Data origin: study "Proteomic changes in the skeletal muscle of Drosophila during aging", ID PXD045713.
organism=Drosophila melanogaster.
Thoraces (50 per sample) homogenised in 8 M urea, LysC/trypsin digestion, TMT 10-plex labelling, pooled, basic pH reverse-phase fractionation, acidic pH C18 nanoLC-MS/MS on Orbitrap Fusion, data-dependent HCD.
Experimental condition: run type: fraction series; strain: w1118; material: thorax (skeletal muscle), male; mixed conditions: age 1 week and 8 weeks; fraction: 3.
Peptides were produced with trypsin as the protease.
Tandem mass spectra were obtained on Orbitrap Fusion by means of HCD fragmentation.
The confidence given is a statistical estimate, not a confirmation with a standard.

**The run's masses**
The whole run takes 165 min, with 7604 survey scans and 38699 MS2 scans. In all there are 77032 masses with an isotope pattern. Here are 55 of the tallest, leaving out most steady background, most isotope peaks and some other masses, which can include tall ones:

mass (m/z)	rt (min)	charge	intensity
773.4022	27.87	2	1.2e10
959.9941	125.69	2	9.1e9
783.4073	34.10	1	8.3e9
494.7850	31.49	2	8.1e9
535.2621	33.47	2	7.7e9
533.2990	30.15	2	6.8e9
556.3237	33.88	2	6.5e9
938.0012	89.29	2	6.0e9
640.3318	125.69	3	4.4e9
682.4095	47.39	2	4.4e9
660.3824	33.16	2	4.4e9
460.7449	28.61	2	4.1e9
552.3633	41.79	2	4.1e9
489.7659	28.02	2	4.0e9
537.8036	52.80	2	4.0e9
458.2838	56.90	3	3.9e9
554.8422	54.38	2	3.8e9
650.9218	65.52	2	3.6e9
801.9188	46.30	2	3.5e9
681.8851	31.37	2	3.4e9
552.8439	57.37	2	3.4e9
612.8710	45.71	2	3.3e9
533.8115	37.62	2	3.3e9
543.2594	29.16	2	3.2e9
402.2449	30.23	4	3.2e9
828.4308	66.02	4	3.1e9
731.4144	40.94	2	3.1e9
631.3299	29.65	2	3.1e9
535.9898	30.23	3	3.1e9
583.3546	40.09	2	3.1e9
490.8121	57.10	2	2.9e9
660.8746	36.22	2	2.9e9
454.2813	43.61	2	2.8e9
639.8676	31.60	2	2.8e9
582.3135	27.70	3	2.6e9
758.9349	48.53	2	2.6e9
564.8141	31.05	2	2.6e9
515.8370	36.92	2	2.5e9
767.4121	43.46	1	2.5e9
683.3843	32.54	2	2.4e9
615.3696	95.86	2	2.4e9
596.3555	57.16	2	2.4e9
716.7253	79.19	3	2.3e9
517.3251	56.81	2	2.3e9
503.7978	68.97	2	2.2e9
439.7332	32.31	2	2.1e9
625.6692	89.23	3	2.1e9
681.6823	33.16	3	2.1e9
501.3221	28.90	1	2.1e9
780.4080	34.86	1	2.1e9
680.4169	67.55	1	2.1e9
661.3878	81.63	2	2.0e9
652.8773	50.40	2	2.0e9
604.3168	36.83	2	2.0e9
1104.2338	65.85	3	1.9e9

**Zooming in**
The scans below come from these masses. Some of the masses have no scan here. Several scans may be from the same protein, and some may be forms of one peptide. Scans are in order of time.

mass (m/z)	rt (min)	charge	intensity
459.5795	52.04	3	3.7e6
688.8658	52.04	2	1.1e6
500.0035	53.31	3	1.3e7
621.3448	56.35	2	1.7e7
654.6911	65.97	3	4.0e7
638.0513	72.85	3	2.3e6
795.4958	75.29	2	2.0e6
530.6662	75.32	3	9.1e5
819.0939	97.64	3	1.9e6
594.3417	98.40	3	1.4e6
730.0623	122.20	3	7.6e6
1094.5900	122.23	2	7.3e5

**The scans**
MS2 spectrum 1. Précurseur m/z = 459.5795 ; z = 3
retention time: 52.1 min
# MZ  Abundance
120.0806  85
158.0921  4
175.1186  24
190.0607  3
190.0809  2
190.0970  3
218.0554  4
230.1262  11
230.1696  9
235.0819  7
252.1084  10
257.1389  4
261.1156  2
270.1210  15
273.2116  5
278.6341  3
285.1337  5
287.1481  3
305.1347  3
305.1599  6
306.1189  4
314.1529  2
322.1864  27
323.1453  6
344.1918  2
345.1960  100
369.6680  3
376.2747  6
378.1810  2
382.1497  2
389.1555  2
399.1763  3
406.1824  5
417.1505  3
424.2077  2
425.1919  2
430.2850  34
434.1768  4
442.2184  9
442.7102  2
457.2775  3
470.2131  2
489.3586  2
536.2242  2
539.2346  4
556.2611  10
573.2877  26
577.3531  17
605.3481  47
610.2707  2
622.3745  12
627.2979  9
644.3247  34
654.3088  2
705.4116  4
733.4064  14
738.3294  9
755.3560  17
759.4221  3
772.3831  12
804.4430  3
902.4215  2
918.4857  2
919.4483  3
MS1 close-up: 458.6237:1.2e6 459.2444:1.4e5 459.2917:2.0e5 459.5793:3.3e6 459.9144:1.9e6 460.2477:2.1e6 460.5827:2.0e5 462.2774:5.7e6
Shortlist:
1. [+229.1629]-DLFQANHFR (confident, 99%)
What each peak is:
175.1186 → y1
322.1864 → y2
230.1262 → y3^2+
573.2877 → y4
287.1481 → y4^2+
644.3247 → y5
772.3831 → y6
919.4483 → y7
345.1960 → b1
605.3481 → b3
733.4064 → b4
804.4430 → b5
918.4857 → b6
158.0921 → y1-NH3
305.1599 → y2-NH3
442.2184 → y3-NH3
556.2611 → y4-NH3
278.6341 → y4-NH3^2+
627.2979 → y5-NH3
314.1529 → y5-NH3^2+
755.3560 → y6-NH3
378.1810 → y6-NH3^2+
902.4215 → y7-NH3
430.2850 → a2
577.3531 → a3
705.4116 → a4
252.1084 → NH internal
257.1389 → HF-CO internal
285.1337 → HF internal
323.1453 → ANH internal
399.1763 → NHF internal
470.2131 → ANHF internal
120.0806 → imm(F)
230.1696 → tag ion

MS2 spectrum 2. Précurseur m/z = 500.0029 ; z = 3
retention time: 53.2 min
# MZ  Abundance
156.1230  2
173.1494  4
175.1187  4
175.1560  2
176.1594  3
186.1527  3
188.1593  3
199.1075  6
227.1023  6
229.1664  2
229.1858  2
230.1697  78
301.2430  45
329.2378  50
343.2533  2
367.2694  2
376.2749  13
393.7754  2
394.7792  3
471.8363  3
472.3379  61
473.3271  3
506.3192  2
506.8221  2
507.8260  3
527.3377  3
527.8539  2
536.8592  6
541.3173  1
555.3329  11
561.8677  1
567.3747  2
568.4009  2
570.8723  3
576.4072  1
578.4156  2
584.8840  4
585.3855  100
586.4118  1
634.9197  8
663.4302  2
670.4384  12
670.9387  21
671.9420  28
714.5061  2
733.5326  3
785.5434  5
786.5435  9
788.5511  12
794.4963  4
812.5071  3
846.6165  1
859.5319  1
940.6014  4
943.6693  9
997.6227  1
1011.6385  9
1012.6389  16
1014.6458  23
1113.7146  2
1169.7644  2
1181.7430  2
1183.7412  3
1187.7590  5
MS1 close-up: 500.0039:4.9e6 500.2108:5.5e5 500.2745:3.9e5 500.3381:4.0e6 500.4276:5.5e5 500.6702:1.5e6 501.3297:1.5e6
Shortlist:
1. [+229.1629]-VPEPLK[+229.1629]K[+229.1629] (confident, 99%)
What each peak is:
376.2749 → y1
733.5326 → y2
367.2694 → y2^2+
846.6165 → y3
943.6693 → y4
472.3379 → y4^2+
536.8592 → y5^2+
1169.7644 → y6
585.3855 → y6^2+
329.2378 → b1
555.3329 → b3
561.8677 → b6^2+
527.8539 → y5-H2O^2+
301.2430 → a1
527.3377 → a3
199.1075 → PE-CO internal
227.1023 → PE internal
568.4009 → PLK[+229.1629] internal
794.4963 → PEPLK[+229.1629] internal
230.1697 → tag ion

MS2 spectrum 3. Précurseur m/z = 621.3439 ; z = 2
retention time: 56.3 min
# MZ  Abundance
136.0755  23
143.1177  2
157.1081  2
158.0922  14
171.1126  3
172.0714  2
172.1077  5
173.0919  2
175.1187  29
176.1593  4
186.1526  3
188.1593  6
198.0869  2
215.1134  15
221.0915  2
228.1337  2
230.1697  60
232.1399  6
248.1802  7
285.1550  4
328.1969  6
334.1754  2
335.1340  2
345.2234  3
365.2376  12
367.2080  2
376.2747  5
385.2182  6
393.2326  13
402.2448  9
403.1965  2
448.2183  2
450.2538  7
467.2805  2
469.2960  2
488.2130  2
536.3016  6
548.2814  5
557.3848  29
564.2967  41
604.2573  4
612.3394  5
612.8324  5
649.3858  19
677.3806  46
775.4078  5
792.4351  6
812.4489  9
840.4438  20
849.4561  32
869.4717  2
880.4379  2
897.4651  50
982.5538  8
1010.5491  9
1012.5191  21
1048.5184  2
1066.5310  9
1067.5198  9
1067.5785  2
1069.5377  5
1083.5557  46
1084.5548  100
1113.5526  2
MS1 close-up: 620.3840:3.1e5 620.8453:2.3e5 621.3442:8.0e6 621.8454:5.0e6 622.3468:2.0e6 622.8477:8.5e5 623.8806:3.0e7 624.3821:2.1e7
Shortlist:
1. [+229.1629]-YGNLYGLGR (confident, 99%)
What each peak is:
175.1187 → y1
232.1399 → y2
345.2234 → y3
402.2448 → y4
792.4351 → y7
849.4561 → y8
393.2326 → b1
450.2538 → b2
564.2967 → b3
677.3806 → b4
840.4438 → b5
897.4651 → b6
1010.5491 → b7
1067.5785 → b8
157.1081 → y1-H2O
158.0922 → y1-NH3
215.1134 → y2-NH3
328.1969 → y3-NH3
385.2182 → y4-NH3
548.2814 → y5-NH3
775.4078 → y7-NH3
880.4379 → b6-NH3
365.2376 → a1
536.3016 → a3
649.3858 → a4
812.4489 → a5
869.4717 → a6
982.5538 → a7
612.3394 → precursor-H2O^2+
612.8324 → precursor-NH3^2+
143.1177 → GL-CO internal
171.1126 → GL internal
172.0714 → GN internal
221.0915 → YG internal
228.1337 → NL internal
285.1550 → GNL internal
334.1754 → LYG internal
448.2183 → GNLY internal
136.0755 → imm(Y)
230.1697 → tag ion

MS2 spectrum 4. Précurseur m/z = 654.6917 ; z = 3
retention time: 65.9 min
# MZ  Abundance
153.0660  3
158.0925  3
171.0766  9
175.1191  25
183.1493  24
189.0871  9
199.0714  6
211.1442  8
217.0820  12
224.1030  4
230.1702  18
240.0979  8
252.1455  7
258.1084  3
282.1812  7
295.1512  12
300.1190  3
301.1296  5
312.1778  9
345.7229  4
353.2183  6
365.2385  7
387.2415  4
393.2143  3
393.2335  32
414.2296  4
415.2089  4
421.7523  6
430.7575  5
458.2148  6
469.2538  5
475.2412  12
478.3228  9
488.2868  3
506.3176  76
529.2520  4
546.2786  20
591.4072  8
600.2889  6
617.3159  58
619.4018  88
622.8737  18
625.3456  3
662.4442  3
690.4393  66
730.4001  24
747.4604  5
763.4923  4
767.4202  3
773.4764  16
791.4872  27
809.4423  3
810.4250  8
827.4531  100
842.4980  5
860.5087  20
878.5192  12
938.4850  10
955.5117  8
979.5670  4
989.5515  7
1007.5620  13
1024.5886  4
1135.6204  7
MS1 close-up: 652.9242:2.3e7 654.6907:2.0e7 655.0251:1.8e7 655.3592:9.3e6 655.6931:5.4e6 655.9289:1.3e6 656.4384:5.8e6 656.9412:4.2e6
Shortlist:
1. [+229.1629]-YLIATSEQPIAAYHR (confident, 99%)
What each peak is:
175.1191 → y1
312.1778 → y2
475.2412 → y3
546.2786 → y4
617.3159 → y5
730.4001 → y6
827.4531 → y7
414.2296 → y7^2+
955.5117 → y8
393.2335 → b1
506.3176 → b2
619.4018 → b3
690.4393 → b4
791.4872 → b5
878.5192 → b6
1007.5620 → b7
1135.6204 → b8
158.0925 → y1-NH3
295.1512 → y2-NH3
458.2148 → y3-NH3
529.2520 → y4-NH3
600.2889 → y5-NH3
810.4250 → y7-NH3
938.4850 → y8-NH3
773.4764 → b5-H2O
860.5087 → b6-H2O
989.5515 → b7-H2O
365.2385 → a1
478.3228 → a2
591.4072 → a3
662.4442 → a4
763.4923 → a5
979.5670 → a7
171.0766 → TS-H2O internal
183.1493 → PI-CO internal
189.0871 → TS internal
199.0714 → SE-H2O internal
211.1442 → PI internal
217.0820 → SE internal
240.0979 → EQ-H2O internal
258.1084 → EQ internal
282.1812 → PIA internal
301.1296 → YH internal
353.2183 → PIAA internal
230.1702 → tag ion

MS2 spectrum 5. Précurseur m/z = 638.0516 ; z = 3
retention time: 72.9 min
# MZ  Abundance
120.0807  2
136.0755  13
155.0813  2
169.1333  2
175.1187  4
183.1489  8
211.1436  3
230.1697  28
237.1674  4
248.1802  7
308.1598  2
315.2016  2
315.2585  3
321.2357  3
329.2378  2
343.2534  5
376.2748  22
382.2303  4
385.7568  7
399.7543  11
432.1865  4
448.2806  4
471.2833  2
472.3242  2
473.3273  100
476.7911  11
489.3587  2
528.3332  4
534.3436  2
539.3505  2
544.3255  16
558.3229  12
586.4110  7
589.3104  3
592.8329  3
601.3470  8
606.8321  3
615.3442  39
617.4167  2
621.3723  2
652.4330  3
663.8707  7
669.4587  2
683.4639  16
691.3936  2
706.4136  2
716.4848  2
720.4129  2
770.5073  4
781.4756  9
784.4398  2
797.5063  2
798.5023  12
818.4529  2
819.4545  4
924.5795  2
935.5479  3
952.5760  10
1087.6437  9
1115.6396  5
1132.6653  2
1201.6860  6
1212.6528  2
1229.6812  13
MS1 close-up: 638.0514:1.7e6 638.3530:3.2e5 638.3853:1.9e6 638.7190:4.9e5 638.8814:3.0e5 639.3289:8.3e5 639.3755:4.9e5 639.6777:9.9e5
Shortlist:
1. [+229.1629]-RLGLEPGYNPLPK[+229.1629] (confident, 99%)
What each peak is:
376.2748 → y1
473.3273 → y2
237.1674 → y2^2+
586.4110 → y3
683.4639 → y4
797.5063 → y5
669.4587 → b4
798.5023 → b5
399.7543 → b5^2+
448.2806 → b6^2+
952.5760 → b7
476.7911 → b7^2+
1115.6396 → b8
558.3229 → b8^2+
1229.6812 → b9
615.3442 → b9^2+
663.8707 → b10^2+
720.4129 → b11^2+
539.3505 → b3-NH3
652.4330 → b4-NH3
781.4756 → b5-NH3
935.5479 → b7-NH3
1212.6528 → b9-NH3
606.8321 → b9-NH3^2+
770.5073 → a5
924.5795 → a7
1087.6437 → a8
1201.6860 → a9
155.0813 → PG internal
183.1489 → PL-CO internal
211.1436 → PL internal
432.1865 → PGYN internal
136.0755 → imm(Y)
230.1697 → tag ion

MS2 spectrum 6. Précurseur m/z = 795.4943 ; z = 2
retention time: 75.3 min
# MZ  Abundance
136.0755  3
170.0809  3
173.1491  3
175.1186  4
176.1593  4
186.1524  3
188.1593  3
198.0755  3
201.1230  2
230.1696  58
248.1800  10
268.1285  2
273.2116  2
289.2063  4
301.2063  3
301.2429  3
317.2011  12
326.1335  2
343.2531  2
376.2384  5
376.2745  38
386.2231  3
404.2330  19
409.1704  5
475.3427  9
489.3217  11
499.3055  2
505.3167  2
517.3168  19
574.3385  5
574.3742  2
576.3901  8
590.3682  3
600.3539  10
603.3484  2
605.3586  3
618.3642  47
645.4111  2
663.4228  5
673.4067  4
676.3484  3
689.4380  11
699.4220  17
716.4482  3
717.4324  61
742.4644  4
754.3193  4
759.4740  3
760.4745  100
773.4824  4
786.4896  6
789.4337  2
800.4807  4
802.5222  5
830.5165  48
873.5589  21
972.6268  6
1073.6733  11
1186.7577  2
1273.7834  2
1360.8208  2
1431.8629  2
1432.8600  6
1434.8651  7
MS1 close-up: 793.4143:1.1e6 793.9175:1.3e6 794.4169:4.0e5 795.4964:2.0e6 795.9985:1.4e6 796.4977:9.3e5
Shortlist:
1. [+229.1629]-SSITVIPSTVK[+229.1629] (confident, 99%)
What each peak is:
376.2745 → y1
475.3427 → y2
576.3901 → y3
663.4228 → y4
760.4745 → y5
873.5589 → y6
972.6268 → y7
1073.6733 → y8
1186.7577 → y9
1273.7834 → y10
317.2011 → b1
404.2330 → b2
517.3168 → b3
618.3642 → b4
717.4324 → b5
830.5165 → b6
645.4111 → y4-H2O
742.4644 → y5-H2O
386.2231 → b2-H2O
499.3055 → b3-H2O
600.3539 → b4-H2O
699.4220 → b5-H2O
289.2063 → a1
376.2384 → a2
489.3217 → a3
590.3682 → a4
689.4380 → a5
802.5222 → a6
786.4896 → precursor-H2O^2+
201.1230 → SI internal
230.1696 → tag ion

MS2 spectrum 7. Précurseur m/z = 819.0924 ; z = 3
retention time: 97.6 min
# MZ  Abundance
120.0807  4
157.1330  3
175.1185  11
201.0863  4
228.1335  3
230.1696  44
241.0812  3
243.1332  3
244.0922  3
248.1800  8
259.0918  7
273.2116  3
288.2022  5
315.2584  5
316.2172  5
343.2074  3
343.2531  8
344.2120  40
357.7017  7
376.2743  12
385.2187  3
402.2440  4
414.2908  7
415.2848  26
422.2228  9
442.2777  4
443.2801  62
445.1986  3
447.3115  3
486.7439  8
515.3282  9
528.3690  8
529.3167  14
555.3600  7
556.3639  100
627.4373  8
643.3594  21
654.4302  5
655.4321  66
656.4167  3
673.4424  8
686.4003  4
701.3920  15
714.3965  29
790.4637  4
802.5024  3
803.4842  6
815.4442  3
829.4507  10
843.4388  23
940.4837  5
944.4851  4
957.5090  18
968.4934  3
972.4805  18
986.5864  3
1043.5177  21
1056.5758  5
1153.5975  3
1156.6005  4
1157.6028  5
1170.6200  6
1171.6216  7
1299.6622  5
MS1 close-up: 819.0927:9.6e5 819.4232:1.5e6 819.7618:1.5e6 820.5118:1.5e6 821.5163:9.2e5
Shortlist:
1. [+229.1629]-IADNAEEALENVQQGELNLR (confident, 99%)
What each peak is:
175.1185 → y1
288.2022 → y2
402.2440 → y3
515.3282 → y4
701.3920 → y6
829.4507 → y7
957.5090 → y8
1056.5758 → y9
1170.6200 → y10
1299.6622 → y11
343.2531 → b1
414.2908 → b2
529.3167 → b3
643.3594 → b4
714.3965 → b5
843.4388 → b6
972.4805 → b7
1043.5177 → b8
1156.6005 → b9
385.2187 → y3-NH3
940.4837 → y8-NH3
1153.5975 → y10-NH3
315.2584 → a1
686.4003 → a5
815.4442 → a6
944.4851 → a7
230.1696 → tag ion
1157.6028 → b9 13C
1171.6216 → y10 13C

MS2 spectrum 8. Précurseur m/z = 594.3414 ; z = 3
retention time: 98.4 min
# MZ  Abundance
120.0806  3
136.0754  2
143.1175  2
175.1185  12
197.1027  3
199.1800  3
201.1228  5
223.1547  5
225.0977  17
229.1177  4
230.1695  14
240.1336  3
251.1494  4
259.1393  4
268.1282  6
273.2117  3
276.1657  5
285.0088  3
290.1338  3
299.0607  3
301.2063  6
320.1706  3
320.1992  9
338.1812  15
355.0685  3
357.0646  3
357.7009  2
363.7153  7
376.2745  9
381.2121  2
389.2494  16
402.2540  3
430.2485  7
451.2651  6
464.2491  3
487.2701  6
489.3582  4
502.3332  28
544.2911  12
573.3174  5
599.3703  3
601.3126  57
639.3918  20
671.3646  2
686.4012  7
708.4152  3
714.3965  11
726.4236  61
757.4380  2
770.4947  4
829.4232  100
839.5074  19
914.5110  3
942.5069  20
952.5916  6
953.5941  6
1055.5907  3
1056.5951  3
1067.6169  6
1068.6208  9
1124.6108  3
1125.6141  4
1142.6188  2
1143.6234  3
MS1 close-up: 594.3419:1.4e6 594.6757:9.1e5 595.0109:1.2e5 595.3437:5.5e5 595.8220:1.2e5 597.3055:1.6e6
Shortlist:
1. [+229.1629]-AEGGGIDLISHIITR (confident, 99%)
What each peak is:
175.1185 → y1
276.1657 → y2
389.2494 → y3
502.3332 → y4
639.3918 → y5
320.1992 → y5^2+
726.4236 → y6
363.7153 → y6^2+
839.5074 → y7
952.5916 → y8
1067.6169 → y9
301.2063 → b1
430.2485 → b2
487.2701 → b3
544.2911 → b4
601.3126 → b5
714.3965 → b6
829.4232 → b7
942.5069 → b8
1055.5907 → b9
1142.6188 → b10
259.1393 → y2-NH3
708.4152 → y6-H2O
1124.6108 → b10-H2O
273.2117 → a1
402.2540 → a2
573.3174 → a5
686.4012 → a6
914.5110 → a8
197.1027 → SH-CO internal
201.1228 → IS internal
223.1547 → HI-CO internal
225.0977 → SH internal
229.1177 → ID internal
251.1494 → HI internal
320.1706 → ISH-H2O internal
338.1812 → ISH internal
451.2651 → LISH internal
230.1695 → tag ion
953.5941 → y8 13C
1056.5951 → b9 13C
1125.6141 → b10-H2O 13C
1143.6234 → b10 13C

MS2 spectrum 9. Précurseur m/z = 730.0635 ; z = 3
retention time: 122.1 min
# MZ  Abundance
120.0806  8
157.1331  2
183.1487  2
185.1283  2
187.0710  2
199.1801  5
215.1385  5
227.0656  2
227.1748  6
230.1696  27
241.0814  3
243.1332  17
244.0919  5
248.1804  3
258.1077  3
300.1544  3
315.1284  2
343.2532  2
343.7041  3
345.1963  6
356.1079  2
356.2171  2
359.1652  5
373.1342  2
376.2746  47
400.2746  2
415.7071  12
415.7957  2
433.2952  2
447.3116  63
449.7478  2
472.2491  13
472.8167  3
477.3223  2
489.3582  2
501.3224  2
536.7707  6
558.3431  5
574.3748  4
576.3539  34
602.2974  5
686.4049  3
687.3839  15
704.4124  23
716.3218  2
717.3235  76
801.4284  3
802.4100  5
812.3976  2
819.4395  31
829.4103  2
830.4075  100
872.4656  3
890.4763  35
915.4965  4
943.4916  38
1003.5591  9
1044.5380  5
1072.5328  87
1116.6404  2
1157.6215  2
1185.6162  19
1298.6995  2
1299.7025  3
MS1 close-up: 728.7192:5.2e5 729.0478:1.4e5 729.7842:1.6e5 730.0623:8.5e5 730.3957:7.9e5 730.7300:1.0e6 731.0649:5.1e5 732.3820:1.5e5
Shortlist:
1. [+229.1629]-DQEDLLELLADQEAK[+229.1629] (confident, 99%)
What each peak is:
376.2746 → y1
447.3116 → y2
576.3539 → y3
704.4124 → y4
819.4395 → y5
890.4763 → y6
1003.5591 → y7
1116.6404 → y8
345.1963 → b1
602.2974 → b3
717.3235 → b4
830.4075 → b5
943.4916 → b6
1072.5328 → b7
1185.6162 → b8
1298.6995 → b9
558.3431 → y3-H2O
686.4049 → y4-H2O
687.3839 → y4-NH3
343.7041 → y4-H2O^2+
801.4284 → y5-H2O
802.4100 → y5-NH3
872.4656 → y6-H2O
812.3976 → b5-H2O
915.4965 → a6
1044.5380 → a7
1157.6215 → a8
157.1331 → LA-CO internal
185.1283 → LA internal
187.0710 → AD internal
199.1801 → LL-CO internal
215.1385 → LE-CO internal
227.1748 → LL internal
243.1332 → LE internal
244.0919 → DQ internal
258.1077 → QE internal
300.1544 → LAD internal
315.1284 → ADQ internal
356.2171 → LLE internal
373.1342 → QED internal
230.1696 → tag ion
1299.7025 → b9 13C

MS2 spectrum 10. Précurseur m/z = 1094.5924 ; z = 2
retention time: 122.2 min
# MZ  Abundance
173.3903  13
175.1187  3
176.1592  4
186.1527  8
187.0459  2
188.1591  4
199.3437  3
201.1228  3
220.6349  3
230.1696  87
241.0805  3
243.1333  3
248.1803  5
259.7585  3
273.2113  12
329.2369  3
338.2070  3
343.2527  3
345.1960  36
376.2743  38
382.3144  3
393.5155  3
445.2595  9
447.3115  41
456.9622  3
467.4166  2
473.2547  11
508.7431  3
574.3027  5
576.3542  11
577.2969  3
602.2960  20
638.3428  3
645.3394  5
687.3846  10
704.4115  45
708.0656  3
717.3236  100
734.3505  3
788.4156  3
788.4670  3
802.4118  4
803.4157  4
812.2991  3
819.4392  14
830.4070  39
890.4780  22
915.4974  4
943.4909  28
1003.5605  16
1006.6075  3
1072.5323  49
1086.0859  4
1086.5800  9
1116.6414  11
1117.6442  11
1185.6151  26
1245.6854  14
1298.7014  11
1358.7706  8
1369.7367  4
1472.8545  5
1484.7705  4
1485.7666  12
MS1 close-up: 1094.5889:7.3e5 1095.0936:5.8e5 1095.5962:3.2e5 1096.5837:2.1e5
The same neutral mass as scan 9, in a different charge state and at about the same time. Shared peaks include scan 9's y1, y2, y3, y4, y5, y6, y7 and y8.
Shortlist:
1. [+229.1629]-DQEDLLELLADQEAK[+229.1629] (confident, 99%)
What each peak is:
376.2743 → y1
447.3115 → y2
576.3542 → y3
704.4115 → y4
819.4392 → y5
890.4780 → y6
1003.5605 → y7
1116.6414 → y8
1245.6854 → y9
1358.7706 → y10
345.1960 → b1
473.2547 → b2
602.2960 → b3
717.3236 → b4
830.4070 → b5
943.4909 → b6
1072.5323 → b7
1185.6151 → b8
1298.7014 → b9
1369.7367 → b10
1484.7705 → b11
687.3846 → y4-NH3
802.4118 → y5-NH3
445.2595 → a2
574.3027 → a3
915.4974 → a6
243.1333 → LE internal
230.1696 → tag ion
1117.6442 → y8 13C

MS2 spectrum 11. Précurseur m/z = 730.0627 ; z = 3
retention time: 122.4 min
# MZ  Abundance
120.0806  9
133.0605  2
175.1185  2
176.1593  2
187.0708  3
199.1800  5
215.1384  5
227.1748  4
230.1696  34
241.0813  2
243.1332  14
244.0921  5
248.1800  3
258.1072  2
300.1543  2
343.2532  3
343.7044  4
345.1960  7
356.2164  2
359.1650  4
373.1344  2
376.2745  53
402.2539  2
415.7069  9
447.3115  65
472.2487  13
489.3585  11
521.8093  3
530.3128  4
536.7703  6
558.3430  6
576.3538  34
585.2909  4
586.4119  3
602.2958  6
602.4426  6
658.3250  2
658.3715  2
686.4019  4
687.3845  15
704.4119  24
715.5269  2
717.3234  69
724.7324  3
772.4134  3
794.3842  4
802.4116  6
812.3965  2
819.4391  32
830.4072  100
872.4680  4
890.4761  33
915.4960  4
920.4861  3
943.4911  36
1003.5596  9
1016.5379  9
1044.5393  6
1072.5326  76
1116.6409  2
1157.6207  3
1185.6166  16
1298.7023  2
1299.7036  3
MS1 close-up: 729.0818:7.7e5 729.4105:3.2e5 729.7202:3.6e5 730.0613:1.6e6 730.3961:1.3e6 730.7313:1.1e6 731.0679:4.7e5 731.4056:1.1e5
Same precursor as scan 9 and at about the same time. Recurring here: scan 9's y1, y2, y3, y4, y5, y6, y7 and y8.
Shortlist:
1. [+229.1629]-DQEDLLELLADQEAK[+229.1629] (confident, 99%)
What each peak is:
376.2745 → y1
447.3115 → y2
576.3538 → y3
704.4119 → y4
819.4391 → y5
890.4761 → y6
1003.5596 → y7
1116.6409 → y8
345.1960 → b1
602.2958 → b3
717.3234 → b4
830.4072 → b5
943.4911 → b6
1072.5326 → b7
1185.6166 → b8
1298.7023 → b9
558.3430 → y3-H2O
686.4019 → y4-H2O
687.3845 → y4-NH3
343.7044 → y4-H2O^2+
802.4116 → y5-NH3
872.4680 → y6-H2O
812.3965 → b5-H2O
915.4960 → a6
1044.5393 → a7
1157.6207 → a8
187.0708 → AD internal
199.1800 → LL-CO internal
215.1384 → LE-CO internal
227.1748 → LL internal
243.1332 → LE internal
244.0921 → DQ internal
258.1072 → QE internal
300.1543 → LAD internal
356.2164 → LLE internal
373.1344 → QED internal
230.1696 → tag ion
1299.7036 → b9 13C

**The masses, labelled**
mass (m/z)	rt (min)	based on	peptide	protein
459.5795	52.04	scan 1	[+229.1629]-DLFQANHFR	Gpdh1
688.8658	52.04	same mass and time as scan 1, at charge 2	[+229.1629]-DLFQANHFR	Gpdh1
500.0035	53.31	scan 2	[+229.1629]-VPEPLK[+229.1629]K[+229.1629]	SerRS
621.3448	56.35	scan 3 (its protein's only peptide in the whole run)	[+229.1629]-YGNLYGLGR	Alpha-aminoadipic semialdehyde synthase, mitochondrial (Q6NP53) (rests on one peptide)
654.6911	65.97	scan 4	[+229.1629]-YLIATSEQPIAAYHR	SerRS
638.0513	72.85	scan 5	[+229.1629]-RLGLEPGYNPLPK[+229.1629]	LD44914p (Q95TK5)
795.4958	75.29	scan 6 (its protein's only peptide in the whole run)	[+229.1629]-SSITVIPSTVK[+229.1629]	Sur-8 (rests on one peptide)
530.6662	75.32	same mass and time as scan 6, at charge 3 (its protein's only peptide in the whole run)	[+229.1629]-SSITVIPSTVK[+229.1629]	Sur-8 (rests on one peptide)
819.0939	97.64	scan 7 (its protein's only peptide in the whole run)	[+229.1629]-IADNAEEALENVQQGELNLR	Syx17 (rests on one peptide)
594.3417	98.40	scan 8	[+229.1629]-AEGGGIDLISHIITR	Gpdh1
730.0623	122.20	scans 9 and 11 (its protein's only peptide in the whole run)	[+229.1629]-DQEDLLELLADQEAK[+229.1629]	p115 (rests on one peptide)
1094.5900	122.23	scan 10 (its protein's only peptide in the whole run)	[+229.1629]-DQEDLLELLADQEAK[+229.1629]	p115 (rests on one peptide)

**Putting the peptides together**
- Scans 1 and 8: 2 peptides of Glycerol-3-phosphate dehydrogenase [NAD(+)], cytoplasmic (Gpdh1, P13706). These scans cover residues 126-140 and 181-189 of its 363 residues.
- Scans 2 and 4: 2 peptides of serine--tRNA ligase (SerRS, Q9VQL1). These scans cover residues 268-282 and 453-459 of its 501 residues.